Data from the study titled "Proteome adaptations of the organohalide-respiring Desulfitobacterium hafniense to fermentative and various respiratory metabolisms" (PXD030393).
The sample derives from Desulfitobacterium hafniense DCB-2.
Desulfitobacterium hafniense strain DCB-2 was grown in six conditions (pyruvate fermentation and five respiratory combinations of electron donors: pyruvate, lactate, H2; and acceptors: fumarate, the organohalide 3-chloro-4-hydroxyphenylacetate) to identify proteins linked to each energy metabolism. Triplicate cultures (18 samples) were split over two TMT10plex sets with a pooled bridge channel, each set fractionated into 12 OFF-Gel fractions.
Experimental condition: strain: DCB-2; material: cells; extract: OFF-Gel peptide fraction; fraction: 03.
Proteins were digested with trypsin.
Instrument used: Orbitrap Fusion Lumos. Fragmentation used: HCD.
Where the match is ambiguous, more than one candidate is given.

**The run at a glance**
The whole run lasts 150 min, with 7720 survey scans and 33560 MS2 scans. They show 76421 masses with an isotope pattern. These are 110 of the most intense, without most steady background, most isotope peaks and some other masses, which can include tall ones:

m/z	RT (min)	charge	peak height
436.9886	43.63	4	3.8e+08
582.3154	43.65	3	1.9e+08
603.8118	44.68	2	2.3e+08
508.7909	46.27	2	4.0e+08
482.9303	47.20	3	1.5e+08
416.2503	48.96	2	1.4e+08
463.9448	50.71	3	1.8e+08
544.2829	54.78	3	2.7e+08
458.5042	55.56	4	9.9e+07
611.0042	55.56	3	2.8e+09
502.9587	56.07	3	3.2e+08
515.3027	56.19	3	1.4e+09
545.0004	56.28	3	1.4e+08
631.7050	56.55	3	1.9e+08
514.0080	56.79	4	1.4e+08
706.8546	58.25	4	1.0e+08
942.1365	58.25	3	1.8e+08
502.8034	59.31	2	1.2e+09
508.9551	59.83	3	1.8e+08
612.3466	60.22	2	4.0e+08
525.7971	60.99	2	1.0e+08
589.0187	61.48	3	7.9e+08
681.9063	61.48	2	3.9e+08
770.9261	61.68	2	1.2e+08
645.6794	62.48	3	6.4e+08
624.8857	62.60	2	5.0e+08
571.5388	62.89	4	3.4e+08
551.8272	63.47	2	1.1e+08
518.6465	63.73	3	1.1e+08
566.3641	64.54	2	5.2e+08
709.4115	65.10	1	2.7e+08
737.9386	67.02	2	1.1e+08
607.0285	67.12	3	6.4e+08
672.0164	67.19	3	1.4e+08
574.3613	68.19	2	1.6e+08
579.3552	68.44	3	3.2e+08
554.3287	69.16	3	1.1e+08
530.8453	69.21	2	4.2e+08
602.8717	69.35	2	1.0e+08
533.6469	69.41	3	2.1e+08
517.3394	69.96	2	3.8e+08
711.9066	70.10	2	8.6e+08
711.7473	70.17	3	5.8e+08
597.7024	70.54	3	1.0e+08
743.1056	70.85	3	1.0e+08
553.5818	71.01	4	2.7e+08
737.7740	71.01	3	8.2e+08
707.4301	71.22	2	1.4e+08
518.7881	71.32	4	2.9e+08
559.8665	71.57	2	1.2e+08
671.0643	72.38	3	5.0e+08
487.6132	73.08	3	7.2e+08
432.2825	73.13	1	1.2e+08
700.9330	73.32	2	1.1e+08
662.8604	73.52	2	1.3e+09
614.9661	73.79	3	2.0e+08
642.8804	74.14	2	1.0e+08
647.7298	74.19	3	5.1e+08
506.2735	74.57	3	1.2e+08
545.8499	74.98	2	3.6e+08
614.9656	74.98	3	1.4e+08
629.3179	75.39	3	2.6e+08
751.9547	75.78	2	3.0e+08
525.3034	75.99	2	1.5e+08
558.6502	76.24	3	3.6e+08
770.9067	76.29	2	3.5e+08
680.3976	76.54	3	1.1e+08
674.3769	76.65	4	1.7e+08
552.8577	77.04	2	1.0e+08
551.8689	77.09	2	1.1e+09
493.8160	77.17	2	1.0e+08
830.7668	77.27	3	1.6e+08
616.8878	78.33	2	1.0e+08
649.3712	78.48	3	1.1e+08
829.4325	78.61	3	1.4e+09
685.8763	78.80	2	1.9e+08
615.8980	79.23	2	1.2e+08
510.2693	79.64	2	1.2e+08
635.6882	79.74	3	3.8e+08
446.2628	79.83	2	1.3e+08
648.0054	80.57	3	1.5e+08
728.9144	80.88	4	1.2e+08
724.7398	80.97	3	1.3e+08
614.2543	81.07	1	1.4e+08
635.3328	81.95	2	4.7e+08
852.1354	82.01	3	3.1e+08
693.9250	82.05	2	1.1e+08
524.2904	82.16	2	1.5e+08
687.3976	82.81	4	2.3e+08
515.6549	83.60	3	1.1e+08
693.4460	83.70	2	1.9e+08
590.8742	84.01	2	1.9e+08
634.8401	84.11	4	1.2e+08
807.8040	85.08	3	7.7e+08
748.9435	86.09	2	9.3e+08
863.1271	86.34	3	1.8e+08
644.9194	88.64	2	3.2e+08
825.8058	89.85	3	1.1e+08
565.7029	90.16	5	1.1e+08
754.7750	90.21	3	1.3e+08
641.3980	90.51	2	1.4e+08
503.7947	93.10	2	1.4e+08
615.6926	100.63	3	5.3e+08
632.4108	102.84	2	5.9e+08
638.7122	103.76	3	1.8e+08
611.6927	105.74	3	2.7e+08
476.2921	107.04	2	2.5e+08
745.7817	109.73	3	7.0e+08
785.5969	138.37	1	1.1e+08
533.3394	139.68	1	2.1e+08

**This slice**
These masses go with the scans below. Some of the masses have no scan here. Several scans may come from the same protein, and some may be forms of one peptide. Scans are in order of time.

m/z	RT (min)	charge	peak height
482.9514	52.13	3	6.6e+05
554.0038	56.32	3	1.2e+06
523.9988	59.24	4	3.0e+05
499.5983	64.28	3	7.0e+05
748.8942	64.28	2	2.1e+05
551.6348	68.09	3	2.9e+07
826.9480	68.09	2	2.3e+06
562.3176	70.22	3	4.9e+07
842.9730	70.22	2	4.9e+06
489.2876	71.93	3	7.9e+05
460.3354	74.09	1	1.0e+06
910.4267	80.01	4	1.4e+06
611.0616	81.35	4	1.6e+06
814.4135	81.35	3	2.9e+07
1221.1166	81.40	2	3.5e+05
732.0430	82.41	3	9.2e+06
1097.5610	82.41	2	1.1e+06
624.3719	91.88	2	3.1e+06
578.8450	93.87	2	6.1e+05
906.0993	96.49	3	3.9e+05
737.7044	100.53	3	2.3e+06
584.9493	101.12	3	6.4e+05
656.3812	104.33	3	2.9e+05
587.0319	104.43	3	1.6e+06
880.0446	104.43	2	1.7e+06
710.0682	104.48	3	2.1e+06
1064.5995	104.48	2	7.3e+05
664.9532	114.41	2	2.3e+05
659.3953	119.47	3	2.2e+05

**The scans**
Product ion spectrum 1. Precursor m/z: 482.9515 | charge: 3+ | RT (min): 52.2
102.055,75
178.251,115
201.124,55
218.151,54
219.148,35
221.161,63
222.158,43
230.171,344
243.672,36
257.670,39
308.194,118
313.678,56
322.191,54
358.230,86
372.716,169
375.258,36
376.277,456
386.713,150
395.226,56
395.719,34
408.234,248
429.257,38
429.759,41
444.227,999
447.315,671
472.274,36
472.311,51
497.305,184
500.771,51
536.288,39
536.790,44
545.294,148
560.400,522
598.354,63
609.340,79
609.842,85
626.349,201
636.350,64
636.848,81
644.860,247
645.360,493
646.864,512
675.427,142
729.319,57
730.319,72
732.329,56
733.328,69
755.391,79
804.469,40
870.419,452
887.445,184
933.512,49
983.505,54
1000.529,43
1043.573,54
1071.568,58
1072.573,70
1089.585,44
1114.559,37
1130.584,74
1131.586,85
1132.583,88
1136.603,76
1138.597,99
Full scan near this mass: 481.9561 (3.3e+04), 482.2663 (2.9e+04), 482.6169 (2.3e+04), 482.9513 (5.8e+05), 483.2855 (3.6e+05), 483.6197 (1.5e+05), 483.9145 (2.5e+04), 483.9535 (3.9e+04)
Best match: (+229.16)-QREEDLAK(+229.16) (0.99)
Protein: Peptidase M23 (Dhaf_4740, B8FYY3)
Ion assignments:
102.055	Imm-E
230.171	tag ion
257.670	b2^2+
313.678	b3-17^2+
322.191	b3^2+
358.230	b1
376.277	y1
386.713	b4^2+
444.227	b5^2+
447.315	y2
497.305	b2-17
500.771	b6^2+
536.288	b7^2+
536.790	b7^2+ iso1
560.400	y3
626.349	b3-17
675.427	y4
755.391	b4-17
804.469	y5
870.419	b5-17
887.445	b5
933.512	y6
983.505	b6-17
1000.529	b6
1043.573	a7
1071.568	b7
1072.573	b7 iso1

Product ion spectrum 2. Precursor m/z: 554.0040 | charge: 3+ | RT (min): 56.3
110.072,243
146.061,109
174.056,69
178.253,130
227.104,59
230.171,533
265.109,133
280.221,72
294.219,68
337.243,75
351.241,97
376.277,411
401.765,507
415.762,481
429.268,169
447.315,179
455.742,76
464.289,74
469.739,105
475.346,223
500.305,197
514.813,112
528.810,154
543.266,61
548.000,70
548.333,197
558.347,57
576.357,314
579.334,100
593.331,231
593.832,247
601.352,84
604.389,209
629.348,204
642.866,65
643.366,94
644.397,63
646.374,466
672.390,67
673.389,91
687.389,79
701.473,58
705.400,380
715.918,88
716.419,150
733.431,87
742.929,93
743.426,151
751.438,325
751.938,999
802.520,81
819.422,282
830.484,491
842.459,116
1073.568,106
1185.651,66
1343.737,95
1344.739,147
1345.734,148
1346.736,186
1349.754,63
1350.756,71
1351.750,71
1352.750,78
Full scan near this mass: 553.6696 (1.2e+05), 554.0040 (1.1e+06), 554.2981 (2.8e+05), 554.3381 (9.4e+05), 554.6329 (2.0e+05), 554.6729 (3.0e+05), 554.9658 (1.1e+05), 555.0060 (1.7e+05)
Best match: (+229.16)-K(+229.16)NEPEQ(+0.98)VK(+229.16) (0.99)
Protein: GMP synthase [glutamine-hydrolyzing] (guaA, B8FNW7)
Ion assignments:
230.171	tag ion
294.219	b1^2+
351.241	b2^2+
376.277	y1
415.762	b3^2+
464.289	b4^2+
475.346	y2
528.810	b5^2+
548.000	parent-18^3+
548.333	parent-17^3+
593.331	b6^2+
593.832	b6^2+ iso1
604.389	y3
642.866	b7^2+
643.366	b7^2+ iso1
701.473	b2
733.431	y4
802.520	a3
830.484	y5
1073.568	y7
1185.651	b6

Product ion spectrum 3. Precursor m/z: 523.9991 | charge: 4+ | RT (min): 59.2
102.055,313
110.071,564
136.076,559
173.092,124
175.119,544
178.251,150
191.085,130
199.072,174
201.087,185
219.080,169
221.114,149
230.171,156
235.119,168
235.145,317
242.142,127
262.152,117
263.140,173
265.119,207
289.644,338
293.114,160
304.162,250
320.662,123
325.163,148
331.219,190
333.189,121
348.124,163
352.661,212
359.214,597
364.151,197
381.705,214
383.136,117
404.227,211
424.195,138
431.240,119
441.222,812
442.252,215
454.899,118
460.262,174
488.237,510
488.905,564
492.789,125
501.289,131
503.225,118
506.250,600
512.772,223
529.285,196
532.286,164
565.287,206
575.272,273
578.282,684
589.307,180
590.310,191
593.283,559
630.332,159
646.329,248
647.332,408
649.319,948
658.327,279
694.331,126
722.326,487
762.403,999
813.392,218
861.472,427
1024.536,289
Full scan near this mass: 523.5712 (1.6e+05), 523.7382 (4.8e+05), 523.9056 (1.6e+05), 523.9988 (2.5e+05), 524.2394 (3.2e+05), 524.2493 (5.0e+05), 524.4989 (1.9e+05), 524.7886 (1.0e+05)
Best match: (+229.16)-EM(+15.99)SEM(+15.99)AEYVLAHHER (0.99)
Protein: Diguanylate cyclase and metal dependent phosphohydrolase (Dhaf_2264, B8FST4)
Ion assignments:
102.055	Imm-E
110.071	Imm-H
136.076	Imm-Y
173.092	internal-AE-28
175.119	y1
191.085	internal-M(+15.99)A-28
201.087	internal-AE
219.080	internal-M(+15.99)A
221.114	y3^2+
230.171	tag ion
235.145	internal-YV-28
263.140	internal-YV
265.119	internal-EY-28
289.644	y4^2+
293.114	internal-EY
304.162	y2
325.163	y5^2+
331.219	a1
348.124	internal-EM(+15.99)A
359.214	b1
364.151	internal-AEY
381.705	y6^2+
424.195	y3-17
431.240	y7^2+
441.222	y3
442.252	b2-64
488.237	b2-18
506.250	b2
512.772	y8^2+
529.285	b3-64
565.287	a3
575.272	b3-18
578.282	y4
593.283	b3
649.319	y5
658.327	b4-64
694.331	a4
722.326	b4
762.403	y6
861.472	y7
1024.536	y8

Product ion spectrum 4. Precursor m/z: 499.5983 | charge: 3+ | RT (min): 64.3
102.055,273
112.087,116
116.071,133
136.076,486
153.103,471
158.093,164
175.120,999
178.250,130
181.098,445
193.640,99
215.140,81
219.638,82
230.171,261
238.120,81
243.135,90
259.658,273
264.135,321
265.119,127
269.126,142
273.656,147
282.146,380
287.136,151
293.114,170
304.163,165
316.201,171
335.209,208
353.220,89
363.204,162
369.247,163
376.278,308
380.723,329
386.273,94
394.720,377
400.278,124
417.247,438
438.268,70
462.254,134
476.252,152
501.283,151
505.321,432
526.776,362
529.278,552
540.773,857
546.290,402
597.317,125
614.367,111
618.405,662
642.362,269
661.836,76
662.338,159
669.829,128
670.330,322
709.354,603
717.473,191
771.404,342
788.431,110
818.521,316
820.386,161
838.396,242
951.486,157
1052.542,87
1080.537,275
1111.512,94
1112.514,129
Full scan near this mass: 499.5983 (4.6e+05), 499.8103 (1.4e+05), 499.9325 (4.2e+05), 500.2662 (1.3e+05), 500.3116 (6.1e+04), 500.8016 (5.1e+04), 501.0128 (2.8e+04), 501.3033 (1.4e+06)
Best match: (+229.16)-RC(+57.02)LEYEIER (0.99)
Protein: Aspartyl/glutamyl-tRNA(Asn/Gln) amidotransferase subunit B (gatB, B8FP47)
Ion assignments:
102.055	Imm-E
112.087	Imm-R-17
136.076	Imm-Y
158.093	y1-17
175.120	y1
193.640	b1^2+
215.140	internal-LE-28
230.171	tag ion
243.135	internal-LE
265.119	internal-EY-28
273.656	b2^2+
287.136	y2-17
293.114	internal-EY
304.163	y2
386.273	b1
394.720	b4^2+
417.247	y3
476.252	b5^2+
529.278	b2-17
540.773	b6^2+
546.290	y4
597.317	b7^2+
642.362	b3-17
661.836	b8^2+
709.354	y5
771.404	b4-17
788.431	b4
820.386	y6-18
838.396	y6
1052.542	a6
1080.537	b6
1111.512	y8
1112.514	y8 iso1

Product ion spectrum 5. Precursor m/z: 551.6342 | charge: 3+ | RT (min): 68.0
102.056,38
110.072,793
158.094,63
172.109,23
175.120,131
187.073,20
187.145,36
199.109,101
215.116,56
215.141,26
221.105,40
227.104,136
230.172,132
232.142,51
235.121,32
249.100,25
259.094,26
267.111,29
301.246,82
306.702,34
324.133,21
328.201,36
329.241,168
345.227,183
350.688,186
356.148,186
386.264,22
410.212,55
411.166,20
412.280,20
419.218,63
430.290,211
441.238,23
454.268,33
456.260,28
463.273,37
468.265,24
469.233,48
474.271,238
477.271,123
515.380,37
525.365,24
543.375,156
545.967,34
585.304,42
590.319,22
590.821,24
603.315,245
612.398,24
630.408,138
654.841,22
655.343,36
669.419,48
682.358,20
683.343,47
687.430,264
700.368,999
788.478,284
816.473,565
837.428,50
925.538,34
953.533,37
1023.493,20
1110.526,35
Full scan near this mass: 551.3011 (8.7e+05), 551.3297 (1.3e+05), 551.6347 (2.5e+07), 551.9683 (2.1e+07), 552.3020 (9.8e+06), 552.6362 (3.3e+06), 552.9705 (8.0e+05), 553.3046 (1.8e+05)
Best match: (+229.16)-VTLSGEHPEELGR (0.99)
Protein: Porphobilinogen deaminase (hemC, B8G2M2)
Ion assignments:
102.056	Imm-E
110.072	Imm-H
158.094	y1-17
175.120	y1
187.073	internal-GE
187.145	internal-TL-28
199.109	internal-PE-28
215.116	y2-17
215.141	internal-TL
227.104	internal-PE
230.172	tag ion
232.142	y2
235.121	internal-HP
249.100	internal-EH-18
259.094	internal-EE
267.111	internal-EH
301.246	a1
324.133	internal-GEH
328.201	y3-17
329.241	b1
345.227	y3
350.688	y6^2+
356.148	internal-PEE
410.212	y7-18^2+
411.166	internal-SGEH
412.280	b2-18
419.218	y7^2+
430.290	b2
456.260	y4-18
468.265	b7-18^2+
469.233	internal-PEEL
474.271	y4
477.271	b7^2+
515.380	a3
525.365	b3-18
543.375	b3
585.304	y5-18
590.319	b9^2+
590.821	b9^2+ iso1
603.315	y5
612.398	b4-18
630.408	b4
654.841	b10^2+
669.419	b5-18
682.358	y6-18
683.343	y6-17
687.430	b5
700.368	y6
788.478	a6
816.473	b6
837.428	y7
925.538	a7
953.533	b7
1023.493	y9
1110.526	y10

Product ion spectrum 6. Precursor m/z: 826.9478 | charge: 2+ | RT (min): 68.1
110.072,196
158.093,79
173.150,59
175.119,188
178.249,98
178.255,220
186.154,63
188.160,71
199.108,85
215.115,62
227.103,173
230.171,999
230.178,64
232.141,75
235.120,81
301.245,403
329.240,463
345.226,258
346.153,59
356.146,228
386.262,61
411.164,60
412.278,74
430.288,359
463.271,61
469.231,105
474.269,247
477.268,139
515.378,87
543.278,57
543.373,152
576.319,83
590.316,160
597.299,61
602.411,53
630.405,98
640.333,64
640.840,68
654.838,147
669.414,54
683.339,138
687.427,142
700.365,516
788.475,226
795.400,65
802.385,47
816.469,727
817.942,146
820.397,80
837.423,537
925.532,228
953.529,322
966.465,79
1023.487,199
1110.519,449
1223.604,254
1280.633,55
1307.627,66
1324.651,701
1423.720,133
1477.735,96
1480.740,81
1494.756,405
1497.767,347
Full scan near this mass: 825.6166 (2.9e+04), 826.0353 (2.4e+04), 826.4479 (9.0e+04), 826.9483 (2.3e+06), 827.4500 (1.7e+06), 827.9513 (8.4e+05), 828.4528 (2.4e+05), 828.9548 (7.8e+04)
The same neutral mass as scan 5, in a different charge state and at about the same time. Shared peaks include scan 5's y1, y2, y3, y4, y6, y7, y9 and y10.
Best match: (+229.16)-VTLSGEHPEELGR (0.99)
Protein: Porphobilinogen deaminase (hemC, B8G2M2)
Ion assignments:
110.072	Imm-H
158.093	y1-17
175.119	y1
199.108	internal-PE-28
215.115	y2-17
227.103	internal-PE
230.171	tag ion
232.141	y2
235.120	internal-HP
301.245	a1
329.240	b1
345.226	y3
356.146	internal-PEE
411.164	internal-SGEH
412.278	b2-18
430.288	b2
469.231	internal-PEEL
474.269	y4
477.268	b7^2+
515.378	a3
543.373	b3
590.316	b9^2+
602.411	a4
630.405	b4
654.838	b10^2+
669.414	b5-18
683.339	y6-17
687.427	b5
700.365	y6
788.475	a6
816.469	b6
817.942	parent-18^2+
820.397	y7-17
837.423	y7
925.532	a7
953.529	b7
966.465	y8
1023.487	y9
1110.519	y10
1223.604	y11
1307.627	y12-17
1324.651	y12

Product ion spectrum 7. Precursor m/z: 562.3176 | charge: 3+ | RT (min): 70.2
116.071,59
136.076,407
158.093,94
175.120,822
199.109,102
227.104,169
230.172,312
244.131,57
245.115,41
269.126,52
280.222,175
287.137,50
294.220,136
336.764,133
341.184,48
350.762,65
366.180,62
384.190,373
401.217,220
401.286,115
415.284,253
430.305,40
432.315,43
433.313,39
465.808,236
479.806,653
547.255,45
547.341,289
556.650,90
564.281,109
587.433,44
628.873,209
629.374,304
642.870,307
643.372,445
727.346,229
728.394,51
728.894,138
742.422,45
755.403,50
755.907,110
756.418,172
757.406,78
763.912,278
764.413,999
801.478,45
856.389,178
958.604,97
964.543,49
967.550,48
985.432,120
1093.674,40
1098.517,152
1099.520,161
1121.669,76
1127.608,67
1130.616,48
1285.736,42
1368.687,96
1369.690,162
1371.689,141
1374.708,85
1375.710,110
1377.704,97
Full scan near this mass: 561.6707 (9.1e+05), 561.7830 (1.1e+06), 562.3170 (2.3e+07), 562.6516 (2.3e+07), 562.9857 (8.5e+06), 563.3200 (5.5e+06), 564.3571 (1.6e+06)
Best match: (+229.16)-K(+229.16)LEEYYPER (0.99)
Protein: Porphobilinogen deaminase (hemC, B8G2M2)
Ion assignments:
136.076	Imm-Y
158.093	y1-17
175.120	y1
199.109	internal-PE-28
227.104	internal-PE
230.172	tag ion
287.137	y2-17
294.220	b1^2+
350.762	b2^2+
384.190	y3-17
401.217	y3
415.284	b3^2+
479.806	b4^2+
547.255	y4-17
564.281	y4
587.433	b1
642.870	b6^2+
643.372	b6^2+ iso1
727.346	y5
856.389	y6
958.604	b4
985.432	y7
1093.674	a5
1098.517	y8
1099.520	y8 iso1
1121.669	b5

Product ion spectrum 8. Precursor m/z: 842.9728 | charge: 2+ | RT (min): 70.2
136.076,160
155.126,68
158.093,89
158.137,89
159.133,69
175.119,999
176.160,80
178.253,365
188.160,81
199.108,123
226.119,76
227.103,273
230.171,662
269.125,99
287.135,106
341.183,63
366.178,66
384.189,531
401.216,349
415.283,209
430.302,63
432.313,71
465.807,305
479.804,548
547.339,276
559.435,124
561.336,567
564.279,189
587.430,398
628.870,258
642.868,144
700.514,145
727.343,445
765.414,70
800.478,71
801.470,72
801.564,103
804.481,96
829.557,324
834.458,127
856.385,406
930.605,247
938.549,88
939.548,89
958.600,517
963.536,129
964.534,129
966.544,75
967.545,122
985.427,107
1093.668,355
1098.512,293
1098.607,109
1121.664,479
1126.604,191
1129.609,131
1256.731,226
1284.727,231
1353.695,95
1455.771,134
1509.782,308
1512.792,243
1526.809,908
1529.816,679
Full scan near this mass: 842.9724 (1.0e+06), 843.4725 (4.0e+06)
The same neutral mass as scan 7, at another charge and at about the same time. The peaks in common include that scan's b6^2+, y1, y3, y4, y5, y6, y7 and y8.
Best match: (+229.16)-K(+229.16)LEEYYPER (0.99)
Protein: Porphobilinogen deaminase (hemC, B8G2M2)
Ion assignments:
136.076	Imm-Y
158.093	y1-17
175.119	y1
199.108	internal-PE-28
227.103	internal-PE
230.171	tag ion
287.135	y2-17
384.189	y3-17
401.216	y3
479.804	b4^2+
559.435	a1
561.336	b5^2+
564.279	y4
587.430	b1
642.868	b6^2+
700.514	b2
727.343	y5
801.564	a3
829.557	b3
834.458	parent-17^2+
856.385	y6
930.605	a4
958.600	b4
985.427	y7
1093.668	a5
1098.512	y8
1121.664	b5
1256.731	a6
1284.727	b6

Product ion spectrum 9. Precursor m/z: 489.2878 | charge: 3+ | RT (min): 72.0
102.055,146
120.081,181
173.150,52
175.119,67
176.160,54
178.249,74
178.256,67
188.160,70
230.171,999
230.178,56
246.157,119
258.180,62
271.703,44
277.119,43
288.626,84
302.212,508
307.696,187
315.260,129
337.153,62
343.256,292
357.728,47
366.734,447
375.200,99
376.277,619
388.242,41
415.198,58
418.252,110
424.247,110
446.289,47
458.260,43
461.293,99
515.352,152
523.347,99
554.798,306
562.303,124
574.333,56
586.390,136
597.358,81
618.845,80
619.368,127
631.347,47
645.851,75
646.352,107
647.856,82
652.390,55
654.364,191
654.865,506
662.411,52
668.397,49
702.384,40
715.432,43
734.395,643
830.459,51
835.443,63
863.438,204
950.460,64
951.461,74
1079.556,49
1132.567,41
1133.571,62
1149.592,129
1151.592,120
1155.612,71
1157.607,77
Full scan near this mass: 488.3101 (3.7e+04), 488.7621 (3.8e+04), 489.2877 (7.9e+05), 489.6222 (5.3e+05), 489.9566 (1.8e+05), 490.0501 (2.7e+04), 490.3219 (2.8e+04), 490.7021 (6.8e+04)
Best match: (+229.16)-LFEDEARK(+229.16) (0.99)
Protein: GMP synthase [glutamine-hydrolyzing] (guaA, B8FNW7)
Ion assignments:
102.055	Imm-E
120.081	Imm-F
230.171	tag ion
258.180	y2-17^2+
277.119	internal-FE
302.212	y3^2+
315.260	a1
343.256	b1
357.728	y4-18^2+
366.734	y4^2+
376.277	y1
424.247	y5^2+
515.352	y2-17
562.303	y7^2+
586.390	y3-17
619.368	b3
715.432	y4-17
734.395	b4
830.459	y5-17
835.443	a5
863.438	b5

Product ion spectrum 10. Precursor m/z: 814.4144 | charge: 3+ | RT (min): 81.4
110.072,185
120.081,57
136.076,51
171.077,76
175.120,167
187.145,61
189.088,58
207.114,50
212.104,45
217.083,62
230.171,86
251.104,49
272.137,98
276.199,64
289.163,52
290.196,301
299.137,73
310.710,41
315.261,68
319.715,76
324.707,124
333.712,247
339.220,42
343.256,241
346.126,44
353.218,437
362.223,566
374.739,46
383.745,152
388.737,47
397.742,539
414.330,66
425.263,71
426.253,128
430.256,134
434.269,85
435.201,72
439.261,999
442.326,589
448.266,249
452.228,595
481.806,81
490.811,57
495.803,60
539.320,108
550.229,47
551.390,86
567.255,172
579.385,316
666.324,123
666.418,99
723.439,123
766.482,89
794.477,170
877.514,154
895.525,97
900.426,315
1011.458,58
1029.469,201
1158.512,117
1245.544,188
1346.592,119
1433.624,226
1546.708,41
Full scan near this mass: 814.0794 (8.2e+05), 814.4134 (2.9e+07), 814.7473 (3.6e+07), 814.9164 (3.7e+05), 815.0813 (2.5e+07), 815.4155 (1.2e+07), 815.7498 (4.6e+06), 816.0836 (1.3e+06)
Best match: (+229.16)-LVHSGATISTSEESFVDYNR (0.99)
Protein: Aspartyl/glutamyl-tRNA(Asn/Gln) amidotransferase subunit B (gatB, B8FP47)
Ion assignments:
110.072	Imm-H
120.081	Imm-F
136.076	Imm-Y
171.077	internal-ST-18
175.120	y1
189.088	internal-ST
217.083	internal-SE
230.171	tag ion
272.137	y2-17
289.163	y2
290.196	b3^2+
315.261	a1
324.707	b4-18^2+
333.712	b4^2+
343.256	b1
346.126	internal-SEE
353.218	b5-18^2+
362.223	b5^2+
388.737	b6-18^2+
397.742	b6^2+
414.330	a2
435.201	y3-17
439.261	b7-18^2+
442.326	b2
448.266	b7^2+
452.228	y3
495.803	b8-18^2+
539.320	b9-18^2+
550.229	y4-17
551.390	a3
567.255	y4
579.385	b3
666.324	y5
666.418	b4
723.439	b5
766.482	a6
794.477	b6
877.514	b7-18
895.525	b7
900.426	y7
1011.458	y8-18
1029.469	y8
1158.512	y9
1245.544	y10
1346.592	y11
1433.624	y12
1546.708	y13

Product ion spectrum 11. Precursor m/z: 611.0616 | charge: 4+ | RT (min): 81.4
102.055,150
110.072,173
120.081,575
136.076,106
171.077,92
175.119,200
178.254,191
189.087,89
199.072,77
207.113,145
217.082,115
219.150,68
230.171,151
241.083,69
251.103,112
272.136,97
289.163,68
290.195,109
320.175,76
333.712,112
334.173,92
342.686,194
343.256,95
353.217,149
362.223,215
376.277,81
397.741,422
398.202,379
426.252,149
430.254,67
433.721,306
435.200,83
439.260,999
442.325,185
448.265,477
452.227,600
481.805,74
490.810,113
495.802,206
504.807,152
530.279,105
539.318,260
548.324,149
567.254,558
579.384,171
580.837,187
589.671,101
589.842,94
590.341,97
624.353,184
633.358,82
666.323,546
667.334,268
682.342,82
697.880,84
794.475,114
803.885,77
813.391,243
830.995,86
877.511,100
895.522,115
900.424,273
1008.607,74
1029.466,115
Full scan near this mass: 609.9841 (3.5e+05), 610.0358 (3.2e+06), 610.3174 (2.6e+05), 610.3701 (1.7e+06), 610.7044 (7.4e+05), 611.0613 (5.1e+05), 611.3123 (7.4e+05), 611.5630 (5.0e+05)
The same neutral mass as scan 10, at another charge and at about the same time. The peaks in common include scan 10's b7^2+, y1, y2, y3, y4, y5, y7 and y8.
Best match: (+229.16)-LVHSGATISTSEESFVDYNR (0.99)
Protein: Aspartyl/glutamyl-tRNA(Asn/Gln) amidotransferase subunit B (gatB, B8FP47)
Ion assignments:
102.055	Imm-E
110.072	Imm-H
120.081	Imm-F
136.076	Imm-Y
171.077	internal-ST-18
175.119	y1
189.087	internal-ST
199.072	internal-SE-18
217.082	internal-SE
230.171	tag ion
272.136	y2-17
289.163	y2
290.195	b3^2+
333.712	b4^2+
343.256	b1
353.217	b5-18^2+
362.223	b5^2+
397.741	b6^2+
435.200	y3-17
439.260	b7-18^2+
442.325	b2
448.265	b7^2+
452.227	y3
495.802	b8-18^2+
504.807	b8^2+
539.318	b9-18^2+
548.324	b9^2+
567.254	y4
579.384	b3
589.842	b10-18^2+
590.341	b10-18^2+ iso1
633.358	b11-18^2+
666.323	y5
697.880	b12-18^2+
794.475	b6
813.391	y6
877.511	b7-18
895.522	b7
900.424	y7
1008.607	b8
1029.466	y8

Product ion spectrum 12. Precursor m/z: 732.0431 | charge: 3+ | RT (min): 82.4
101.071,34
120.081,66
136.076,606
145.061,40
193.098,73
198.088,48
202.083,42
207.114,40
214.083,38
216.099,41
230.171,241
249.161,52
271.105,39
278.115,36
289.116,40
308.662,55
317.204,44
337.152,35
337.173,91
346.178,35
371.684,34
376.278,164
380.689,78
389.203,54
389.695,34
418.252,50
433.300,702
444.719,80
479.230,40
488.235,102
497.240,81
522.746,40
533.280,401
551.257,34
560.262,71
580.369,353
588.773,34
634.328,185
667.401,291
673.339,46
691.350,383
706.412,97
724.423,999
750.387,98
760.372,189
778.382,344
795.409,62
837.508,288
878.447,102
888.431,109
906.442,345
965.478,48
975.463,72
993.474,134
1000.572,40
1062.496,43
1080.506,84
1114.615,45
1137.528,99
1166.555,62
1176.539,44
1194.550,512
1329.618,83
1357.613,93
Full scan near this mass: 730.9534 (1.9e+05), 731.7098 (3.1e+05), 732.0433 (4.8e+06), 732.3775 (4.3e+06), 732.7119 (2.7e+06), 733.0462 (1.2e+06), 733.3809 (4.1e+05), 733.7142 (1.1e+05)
Best match: (+229.16)-STDTGSQSSGGYLGSFGK(+229.16) (0.99)
Protein: peptidylprolyl isomerase (Dhaf_0132, B8FZB8)
Ion assignments:
101.071	Imm-Q
120.081	Imm-F
136.076	Imm-Y
145.061	internal-GS
198.088	internal-SQ-18
202.083	internal-SGG
216.099	internal-SQ
230.171	tag ion
278.115	internal-GGY
289.116	internal-SSGG
317.204	b1
376.278	y1
418.252	b2
433.300	y2
533.280	b3
580.369	y3
634.328	b4
667.401	y4
673.339	b5-18
691.350	b5
706.412	y5-18
724.423	y5
750.387	a6
760.372	b6-18
778.382	b6
837.508	y6
878.447	a7
888.431	b7-18
906.442	b7
965.478	a8
975.463	b8-18
993.474	b8
1000.572	y7
1062.496	b9-18
1080.506	b9
1114.615	y9
1137.528	b10
1166.555	a11
1176.539	b11-18
1194.550	b11
1329.618	a12
1357.613	b12

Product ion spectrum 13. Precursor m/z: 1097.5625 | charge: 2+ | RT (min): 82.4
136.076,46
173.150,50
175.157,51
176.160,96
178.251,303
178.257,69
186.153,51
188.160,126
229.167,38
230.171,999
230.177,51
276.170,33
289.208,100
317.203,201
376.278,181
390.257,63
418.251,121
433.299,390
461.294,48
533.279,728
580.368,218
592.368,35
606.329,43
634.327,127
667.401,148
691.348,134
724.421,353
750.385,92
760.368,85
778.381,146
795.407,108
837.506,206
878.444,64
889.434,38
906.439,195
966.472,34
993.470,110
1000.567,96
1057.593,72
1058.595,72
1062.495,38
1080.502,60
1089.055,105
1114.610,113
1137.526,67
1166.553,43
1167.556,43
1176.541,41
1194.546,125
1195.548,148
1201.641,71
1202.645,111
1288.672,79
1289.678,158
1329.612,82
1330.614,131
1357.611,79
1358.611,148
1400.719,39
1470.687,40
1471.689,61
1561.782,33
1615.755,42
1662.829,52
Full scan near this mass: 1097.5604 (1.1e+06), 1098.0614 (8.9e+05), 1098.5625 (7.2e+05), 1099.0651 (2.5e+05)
The same neutral mass as scan 12, in a different charge state and at about the same time. Shared peaks include scan 12's y1, y2, y3, y4, y5, y6, y7 and y9.
Best match: (+229.16)-STDTGSQSSGGYLGSFGK(+229.16) (0.99)
Protein: peptidylprolyl isomerase (Dhaf_0132, B8FZB8)
Ion assignments:
136.076	Imm-Y
230.171	tag ion
289.208	a1
317.203	b1
376.278	y1
390.257	a2
418.251	b2
433.299	y2
533.279	b3
580.368	y3
606.329	a4
634.327	b4
667.401	y4
691.348	b5
724.421	y5
750.385	a6
760.368	b6-18
778.381	b6
837.506	y6
878.444	a7
906.439	b7
993.470	b8
1000.567	y7
1057.593	y8
1058.595	y8 iso1
1062.495	b9-18
1080.502	b9
1089.055	parent-17^2+
1114.610	y9
1137.526	b10
1166.553	a11
1167.556	a11 iso1
1176.541	b11-18
1194.546	b11
1195.548	b11 iso1
1201.641	y10
1288.672	y11
1329.612	a12
1330.614	a12 iso1
1357.611	b12
1470.687	b13
1471.689	b13 iso1

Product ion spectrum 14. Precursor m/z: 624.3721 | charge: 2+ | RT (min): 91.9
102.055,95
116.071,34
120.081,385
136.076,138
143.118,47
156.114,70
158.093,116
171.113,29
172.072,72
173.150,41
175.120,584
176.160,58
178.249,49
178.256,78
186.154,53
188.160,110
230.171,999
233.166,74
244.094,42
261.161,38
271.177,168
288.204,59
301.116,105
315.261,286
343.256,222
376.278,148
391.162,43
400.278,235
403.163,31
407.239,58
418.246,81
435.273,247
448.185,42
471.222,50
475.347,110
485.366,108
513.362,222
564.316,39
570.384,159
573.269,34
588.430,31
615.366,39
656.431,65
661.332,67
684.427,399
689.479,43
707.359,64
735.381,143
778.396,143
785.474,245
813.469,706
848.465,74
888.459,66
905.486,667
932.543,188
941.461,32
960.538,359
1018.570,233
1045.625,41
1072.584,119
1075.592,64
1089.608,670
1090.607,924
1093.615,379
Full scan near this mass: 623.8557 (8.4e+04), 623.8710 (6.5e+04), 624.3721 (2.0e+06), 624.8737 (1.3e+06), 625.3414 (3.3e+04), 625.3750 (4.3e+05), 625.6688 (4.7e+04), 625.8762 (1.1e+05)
Best match: (+229.16)-IGIGNEFIR (0.99)
Protein: GMP synthase [glutamine-hydrolyzing] (guaA, B8FNW7)
Ion assignments:
102.055	Imm-E
120.081	Imm-F
143.118	internal-GI-28
158.093	y1-17
171.113	internal-GI
172.072	internal-GN
175.120	y1
230.171	tag ion
233.166	internal-FI-28
244.094	internal-NE
261.161	internal-FI
271.177	y2-17
288.204	y2
301.116	internal-GNE
315.261	a1
343.256	b1
391.162	internal-NEF
400.278	b2
418.246	y3-17
435.273	y3
448.185	internal-GNEF
485.366	a3
513.362	b3
564.316	y4
570.384	b4
615.366	parent-18^2+
656.431	a5
661.332	y5-17
684.427	b5
735.381	y6
785.474	a6
813.469	b6
848.465	y7
888.459	y8-17
905.486	y8
932.543	a7
960.538	b7

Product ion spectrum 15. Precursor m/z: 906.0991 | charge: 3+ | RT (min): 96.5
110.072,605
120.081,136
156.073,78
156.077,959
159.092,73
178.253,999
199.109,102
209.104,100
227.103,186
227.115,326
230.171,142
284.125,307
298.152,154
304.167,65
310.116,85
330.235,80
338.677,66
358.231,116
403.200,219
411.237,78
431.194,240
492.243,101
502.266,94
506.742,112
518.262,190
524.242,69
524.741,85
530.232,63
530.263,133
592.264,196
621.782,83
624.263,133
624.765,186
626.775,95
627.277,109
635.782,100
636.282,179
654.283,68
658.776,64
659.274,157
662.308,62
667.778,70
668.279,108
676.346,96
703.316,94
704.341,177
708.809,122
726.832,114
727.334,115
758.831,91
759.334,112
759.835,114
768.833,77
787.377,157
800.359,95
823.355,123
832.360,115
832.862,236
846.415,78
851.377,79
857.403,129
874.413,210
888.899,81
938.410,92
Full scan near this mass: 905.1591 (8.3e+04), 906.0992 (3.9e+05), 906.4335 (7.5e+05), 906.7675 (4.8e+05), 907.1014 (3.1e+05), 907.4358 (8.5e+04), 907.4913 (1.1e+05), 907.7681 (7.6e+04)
Best match: (+229.16)-QC(+57.02)WM(+15.99)SHGDSVTELPEGFVIAAH (0.98)
Protein: GMP synthase [glutamine-hydrolyzing] (guaA, B8FNW7)
Ion assignments:
110.072	Imm-H
120.081	Imm-F
156.077	y1
159.092	Imm-W
199.109	internal-PE-28
209.104	y2-18
227.103	internal-PE
227.115	y2
230.171	tag ion
284.125	internal-PEG
298.152	y3
304.167	internal-GFV
310.116	internal-HGD
330.235	a1
358.231	b1
411.237	y4
431.194	internal-PEGF
518.262	b2
530.263	internal-PEGFV
624.263	b8^2+
624.765	b8^2+ iso1
658.776	b9-18^2+
667.778	b9^2+
668.279	b9^2+ iso1
676.346	a3
704.341	b3
758.831	b11-18^2+
759.334	b11-18^2+ iso1
759.835	b11-18^2+ iso2
787.377	b4-64
823.355	b12-18^2+
832.360	b12^2+
851.377	b4
874.413	b5-64
888.899	b13^2+
938.410	b5

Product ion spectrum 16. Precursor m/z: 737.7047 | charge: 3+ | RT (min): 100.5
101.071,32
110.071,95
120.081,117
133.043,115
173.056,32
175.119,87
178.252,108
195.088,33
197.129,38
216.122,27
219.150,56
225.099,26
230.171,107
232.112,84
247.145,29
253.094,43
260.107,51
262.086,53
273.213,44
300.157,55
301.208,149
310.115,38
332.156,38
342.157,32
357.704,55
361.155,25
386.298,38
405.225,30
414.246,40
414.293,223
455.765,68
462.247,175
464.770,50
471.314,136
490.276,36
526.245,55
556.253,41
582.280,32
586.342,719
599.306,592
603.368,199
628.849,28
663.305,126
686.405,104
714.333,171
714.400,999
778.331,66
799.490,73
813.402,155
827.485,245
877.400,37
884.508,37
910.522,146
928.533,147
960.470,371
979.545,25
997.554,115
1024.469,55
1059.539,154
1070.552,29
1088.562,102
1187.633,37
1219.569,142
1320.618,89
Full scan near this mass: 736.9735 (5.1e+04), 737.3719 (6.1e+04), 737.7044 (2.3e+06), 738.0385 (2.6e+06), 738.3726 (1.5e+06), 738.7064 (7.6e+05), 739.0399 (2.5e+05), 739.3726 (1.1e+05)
Best match: (+229.16)-AIGDQLTC(+57.02)VFVDHGFM(+15.99)R (0.99)
Protein: GMP synthase [glutamine-hydrolyzing] (guaA, B8FNW7)
Ion assignments:
101.071	Imm-Q
110.071	Imm-H
120.081	Imm-F
133.043	Imm-C(cam)
173.056	internal-GD
175.119	y1
195.088	internal-HG
219.150	internal-VF-28
225.099	internal-DH-28
230.171	tag ion
232.112	internal-C(+57.02)V-28
247.145	internal-VF
253.094	internal-DH
260.107	internal-C(+57.02)V
262.086	internal-TC(+57.02)
273.213	a1
300.157	y5-64^2+
301.208	b1
310.115	internal-DHG
332.156	y5^2+
342.157	internal-HGF
361.155	internal-TC(+57.02)V
386.298	a2
405.225	y3-64
414.293	b2
462.247	y4-64
471.314	b3
526.245	y4
586.342	b4
599.306	y5-64
663.305	y5
686.405	a5
714.333	y6-64
714.400	b5
778.331	y6
799.490	a6
813.402	y7-64
827.485	b6
877.400	y7
910.522	b7-18
928.533	b7
960.470	y8-64
1024.469	y8
1059.539	y9-64
1070.552	b8-18
1088.562	b8
1187.633	b9
1219.569	y10-64
1320.618	y11-64

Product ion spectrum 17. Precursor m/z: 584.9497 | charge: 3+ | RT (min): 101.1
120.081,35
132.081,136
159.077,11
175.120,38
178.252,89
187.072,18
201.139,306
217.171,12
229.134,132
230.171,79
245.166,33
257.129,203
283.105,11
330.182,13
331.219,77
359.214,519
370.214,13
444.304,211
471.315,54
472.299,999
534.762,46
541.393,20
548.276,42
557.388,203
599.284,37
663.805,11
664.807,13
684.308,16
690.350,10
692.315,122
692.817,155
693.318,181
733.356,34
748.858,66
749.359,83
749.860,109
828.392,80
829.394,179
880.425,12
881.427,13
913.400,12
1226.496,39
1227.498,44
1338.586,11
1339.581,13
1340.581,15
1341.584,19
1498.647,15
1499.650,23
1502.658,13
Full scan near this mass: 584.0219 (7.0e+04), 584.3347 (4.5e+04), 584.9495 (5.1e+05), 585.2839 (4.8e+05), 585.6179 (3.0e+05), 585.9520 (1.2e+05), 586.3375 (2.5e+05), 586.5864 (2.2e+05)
Best match: none found

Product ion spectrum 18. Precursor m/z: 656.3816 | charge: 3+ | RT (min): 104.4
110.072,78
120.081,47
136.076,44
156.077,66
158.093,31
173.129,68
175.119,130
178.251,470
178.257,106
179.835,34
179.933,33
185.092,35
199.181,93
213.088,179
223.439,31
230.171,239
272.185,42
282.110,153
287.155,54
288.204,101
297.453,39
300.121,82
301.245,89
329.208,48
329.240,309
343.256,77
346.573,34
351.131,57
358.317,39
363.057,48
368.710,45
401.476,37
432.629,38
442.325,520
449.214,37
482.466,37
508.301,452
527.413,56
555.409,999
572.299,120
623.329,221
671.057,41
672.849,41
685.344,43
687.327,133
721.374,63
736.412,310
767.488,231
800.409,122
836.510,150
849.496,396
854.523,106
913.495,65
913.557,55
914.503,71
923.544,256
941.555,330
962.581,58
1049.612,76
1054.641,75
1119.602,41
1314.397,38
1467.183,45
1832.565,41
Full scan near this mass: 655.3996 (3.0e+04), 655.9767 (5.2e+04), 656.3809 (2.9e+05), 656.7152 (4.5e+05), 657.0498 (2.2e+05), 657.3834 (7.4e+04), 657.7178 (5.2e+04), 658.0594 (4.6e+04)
Best match: (+229.16)-VILPDSSILLDHM(+15.99)LR (0.99)
Protein: Adenylosuccinate lyase (Dhaf_4928, B8G0I6)
Ion assignments:
110.072	Imm-H
158.093	y1-17
175.119	y1
185.092	internal-PD-28
213.088	internal-PD
230.171	tag ion
282.110	internal-PDS-18
288.204	y2
300.121	internal-PDS
301.245	a1
329.240	b1
442.325	b2
508.301	y4-64
527.413	a3
555.409	b3
572.299	y4
623.329	y5-64
687.327	y5
736.412	y6-64
767.488	b5
800.409	y6
836.510	b6-18
849.496	y7-64
854.523	b6
913.495	y7
913.557	a7
914.503	y7 iso1
923.544	b7-18
941.555	b7
962.581	y8-64
1049.612	y9-64
1054.641	b8

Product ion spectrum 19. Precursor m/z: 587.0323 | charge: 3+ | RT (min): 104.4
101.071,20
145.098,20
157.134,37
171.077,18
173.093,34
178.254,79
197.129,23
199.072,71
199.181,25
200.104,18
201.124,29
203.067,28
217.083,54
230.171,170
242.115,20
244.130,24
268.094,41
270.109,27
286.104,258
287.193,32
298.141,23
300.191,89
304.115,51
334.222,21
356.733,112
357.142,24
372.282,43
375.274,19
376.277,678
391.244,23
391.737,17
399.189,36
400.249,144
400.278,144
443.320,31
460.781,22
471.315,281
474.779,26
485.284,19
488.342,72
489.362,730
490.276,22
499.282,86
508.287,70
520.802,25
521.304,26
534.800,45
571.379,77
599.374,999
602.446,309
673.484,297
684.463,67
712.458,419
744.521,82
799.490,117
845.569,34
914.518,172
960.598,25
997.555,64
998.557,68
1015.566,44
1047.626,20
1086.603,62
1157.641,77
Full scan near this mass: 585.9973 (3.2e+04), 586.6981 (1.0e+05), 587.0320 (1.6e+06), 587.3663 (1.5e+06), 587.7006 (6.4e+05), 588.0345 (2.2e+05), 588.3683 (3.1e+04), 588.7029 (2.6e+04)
Best match: (+229.16)-GLAQISDTAALLK(+229.16) (0.99)
Protein: Aspartyl/glutamyl-tRNA(Asn/Gln) amidotransferase subunit B (gatB, B8FP47)
Ion assignments:
101.071	Imm-Q
145.098	internal-TA-28
173.093	internal-TA
199.072	internal-DT-18
200.104	internal-AQ
201.124	internal-IS
203.067	internal-SD
217.083	internal-DT
230.171	tag ion
244.130	internal-TAA
286.104	internal-SDT-18
287.193	b1
304.115	internal-SDT
372.282	a2
376.277	y1
400.278	b2
443.320	a3
471.315	b3
489.362	y2
571.379	a4
599.374	b4
602.446	y3
673.484	y4
684.463	a5
712.458	b5
744.521	y5
799.490	b6
845.569	y6
914.518	b7
960.598	y7
997.555	b8-18
998.557	b8-18 iso1
1015.566	b8
1047.626	y8
1086.603	b9
1157.641	b10

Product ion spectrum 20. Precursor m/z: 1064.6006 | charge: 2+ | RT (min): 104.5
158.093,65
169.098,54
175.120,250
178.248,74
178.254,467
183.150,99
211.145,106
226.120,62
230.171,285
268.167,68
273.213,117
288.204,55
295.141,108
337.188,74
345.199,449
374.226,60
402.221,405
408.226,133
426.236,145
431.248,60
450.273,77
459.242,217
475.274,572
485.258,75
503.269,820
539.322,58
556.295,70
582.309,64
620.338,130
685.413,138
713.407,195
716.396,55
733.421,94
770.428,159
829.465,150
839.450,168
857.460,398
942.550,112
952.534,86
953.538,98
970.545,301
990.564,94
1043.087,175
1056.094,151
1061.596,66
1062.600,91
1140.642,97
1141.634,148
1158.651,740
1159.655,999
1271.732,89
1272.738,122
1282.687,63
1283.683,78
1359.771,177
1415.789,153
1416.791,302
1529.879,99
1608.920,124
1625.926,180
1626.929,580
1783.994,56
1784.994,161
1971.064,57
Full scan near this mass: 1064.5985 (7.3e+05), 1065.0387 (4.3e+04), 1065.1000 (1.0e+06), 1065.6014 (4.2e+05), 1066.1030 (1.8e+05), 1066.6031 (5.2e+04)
Best match: (+229.16)-DGTPLGSLPAGSIIGTSSLR (0.99)
Protein: Porphobilinogen deaminase (hemC, B8G2M2)
Ion assignments:
158.093	y1-17
169.098	internal-PA
175.120	y1
183.150	internal-PL-28
211.145	internal-PL
226.120	internal-PAG
230.171	tag ion
268.167	internal-PLG
288.204	y2
345.199	b1
374.226	a2
402.221	b2
426.236	internal-PAGSI
475.274	a3
485.258	b3-18
503.269	b3
539.322	internal-PAGSII
582.309	b4-18
620.338	y6
685.413	a5
713.407	b5
716.396	y7-17
733.421	y7
770.428	b6
829.465	a7
839.450	b7-18
857.460	b7
942.550	a8
952.534	b8-18
953.538	b8-18 iso1
970.545	b8
990.564	y10
1056.094	parent-17^2+
1061.596	y11
1140.642	y12-18
1141.634	y12-17
1158.651	y12
1159.655	y12 iso1
1271.732	y13
1272.738	y13 iso1
1282.687	b12
1283.683	b12 iso1
1415.789	y15
1625.926	y17
1783.994	y19

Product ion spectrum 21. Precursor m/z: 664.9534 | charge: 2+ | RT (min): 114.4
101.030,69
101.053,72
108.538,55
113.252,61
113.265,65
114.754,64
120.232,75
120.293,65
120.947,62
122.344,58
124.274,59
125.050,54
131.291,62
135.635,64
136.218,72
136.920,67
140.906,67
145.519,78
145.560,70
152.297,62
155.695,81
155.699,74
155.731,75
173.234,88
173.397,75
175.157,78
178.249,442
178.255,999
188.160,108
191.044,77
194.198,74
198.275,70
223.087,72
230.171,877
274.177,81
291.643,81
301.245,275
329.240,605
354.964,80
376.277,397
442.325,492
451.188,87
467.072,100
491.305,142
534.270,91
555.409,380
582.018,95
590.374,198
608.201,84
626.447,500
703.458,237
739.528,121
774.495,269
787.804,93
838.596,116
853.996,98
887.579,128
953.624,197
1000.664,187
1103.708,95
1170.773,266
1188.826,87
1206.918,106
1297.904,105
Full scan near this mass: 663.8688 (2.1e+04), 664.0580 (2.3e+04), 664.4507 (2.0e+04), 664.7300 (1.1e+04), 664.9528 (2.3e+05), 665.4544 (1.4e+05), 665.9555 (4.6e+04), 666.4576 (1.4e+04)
Best match: (+229.16)-VLLALVDK(+229.16) (0.99)
Protein: Adenylosuccinate lyase (Dhaf_4928, B8G0I6)
Ion assignments:
230.171	tag ion
301.245	a1
329.240	b1
376.277	y1
442.325	b2
491.305	y2
555.409	b3
590.374	y3
626.447	b4
703.458	y4
739.528	b5
774.495	y5
838.596	b6
887.579	y6
953.624	b7
1000.664	y7

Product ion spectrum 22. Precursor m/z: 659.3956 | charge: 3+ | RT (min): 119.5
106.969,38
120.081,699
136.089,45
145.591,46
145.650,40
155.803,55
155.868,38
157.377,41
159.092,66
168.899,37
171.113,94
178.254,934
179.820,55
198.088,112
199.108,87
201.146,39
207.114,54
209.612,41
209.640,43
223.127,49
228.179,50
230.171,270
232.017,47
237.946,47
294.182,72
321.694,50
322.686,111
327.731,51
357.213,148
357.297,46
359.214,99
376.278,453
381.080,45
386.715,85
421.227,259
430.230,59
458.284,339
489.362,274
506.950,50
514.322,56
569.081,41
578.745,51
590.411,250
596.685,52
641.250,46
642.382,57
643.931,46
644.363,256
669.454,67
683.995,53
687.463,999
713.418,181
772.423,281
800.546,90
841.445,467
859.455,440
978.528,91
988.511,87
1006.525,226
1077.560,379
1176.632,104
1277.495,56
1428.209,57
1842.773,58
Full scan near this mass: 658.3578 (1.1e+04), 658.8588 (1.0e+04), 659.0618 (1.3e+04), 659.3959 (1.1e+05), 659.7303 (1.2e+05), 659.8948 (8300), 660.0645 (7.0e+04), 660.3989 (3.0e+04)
Best match: (+229.16)-EVWQSFAVLPTIK(+229.16) (0.99)
Protein: GMP synthase [glutamine-hydrolyzing] (guaA, B8FNW7)
Ion assignments:
120.081	Imm-F
159.092	Imm-W
171.113	internal-AV
199.108	internal-PT
230.171	tag ion
359.214	b1
376.278	y1
458.284	b2
489.362	y2
590.411	y3
644.363	b3
669.454	y4-18
687.463	y4
772.423	b4
800.546	y5
841.445	b5-18
859.455	b5
978.528	a6
988.511	b6-18
1006.525	b6
1077.560	b7
1176.632	b8

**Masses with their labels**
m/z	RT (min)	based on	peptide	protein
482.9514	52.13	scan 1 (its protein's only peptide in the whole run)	(+229.16)-QREEDLAK(+229.16)	Peptidase M23 (B8FYY3) (rests on one peptide)
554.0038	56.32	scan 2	(+229.16)-K(+229.16)NEPEQ(+0.98)VK(+229.16)	guaA
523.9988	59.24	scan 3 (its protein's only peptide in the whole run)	(+229.16)-EM(+15.99)SEM(+15.99)AEYVLAHHER	Diguanylate cyclase and metal dependent phosphohydrolase (B8FST4) (rests on one peptide)
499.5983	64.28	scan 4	(+229.16)-RC(+57.02)LEYEIER	gatB
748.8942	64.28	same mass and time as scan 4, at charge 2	(+229.16)-RC(+57.02)LEYEIER	gatB
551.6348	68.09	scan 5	(+229.16)-VTLSGEHPEELGR	hemC
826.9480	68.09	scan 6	(+229.16)-VTLSGEHPEELGR	hemC
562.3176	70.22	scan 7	(+229.16)-K(+229.16)LEEYYPER	hemC
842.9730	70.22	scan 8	(+229.16)-K(+229.16)LEEYYPER	hemC
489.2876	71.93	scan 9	(+229.16)-LFEDEARK(+229.16)	guaA
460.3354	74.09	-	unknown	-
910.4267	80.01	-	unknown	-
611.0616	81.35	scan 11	(+229.16)-LVHSGATISTSEESFVDYNR	gatB
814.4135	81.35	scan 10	(+229.16)-LVHSGATISTSEESFVDYNR	gatB
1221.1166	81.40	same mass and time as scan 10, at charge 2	(+229.16)-LVHSGATISTSEESFVDYNR	gatB
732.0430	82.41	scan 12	(+229.16)-STDTGSQSSGGYLGSFGK(+229.16)	peptidylprolyl isomerase (B8FZB8)
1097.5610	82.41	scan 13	(+229.16)-STDTGSQSSGGYLGSFGK(+229.16)	peptidylprolyl isomerase (B8FZB8)
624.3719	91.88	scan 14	(+229.16)-IGIGNEFIR	guaA
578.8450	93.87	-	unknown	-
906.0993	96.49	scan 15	(+229.16)-QC(+57.02)WM(+15.99)SHGDSVTELPEGFVIAAH	guaA
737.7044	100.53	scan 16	(+229.16)-AIGDQLTC(+57.02)VFVDHGFM(+15.99)R	guaA
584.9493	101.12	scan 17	unknown	-
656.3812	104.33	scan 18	(+229.16)-VILPDSSILLDHM(+15.99)LR	Adenylosuccinate lyase (B8G0I6)
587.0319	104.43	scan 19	(+229.16)-GLAQISDTAALLK(+229.16)	gatB
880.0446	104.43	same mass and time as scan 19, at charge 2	(+229.16)-GLAQISDTAALLK(+229.16)	gatB
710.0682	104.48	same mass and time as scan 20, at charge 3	(+229.16)-DGTPLGSLPAGSIIGTSSLR	hemC
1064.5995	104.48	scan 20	(+229.16)-DGTPLGSLPAGSIIGTSSLR	hemC
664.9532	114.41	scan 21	(+229.16)-VLLALVDK(+229.16)	Adenylosuccinate lyase (B8G0I6)
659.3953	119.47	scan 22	(+229.16)-EVWQSFAVLPTIK(+229.16)	guaA

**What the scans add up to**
- Scans 2, 9, 14, 15, 16 and 22: 6 peptides of GMP synthase [glutamine-hydrolyzing] (guaA, B8FNW7). These scans cover residues 126-147, 238-262, 297-313 and 428-440 of its 510 residues.
- Scans 4, 10, 11 and 19: 3 peptides of Aspartyl/glutamyl-tRNA(Asn/Gln) amidotransferase subunit B (gatB, B8FP47). These scans cover residues 134-153, 232-240 and 417-429 of its 484 residues.
- Scans 5, 6, 7, 8 and 20: 3 peptides of Porphobilinogen deaminase (hemC, B8G2M2). These scans cover residues 24-32, 110-129 and 272-284 of its 308 residues.
- Scans 18 and 21: 2 peptides of Adenylosuccinate lyase (Dhaf_4928, B8G0I6). These scans cover residues 312-326 and 358-365 of its 433 residues.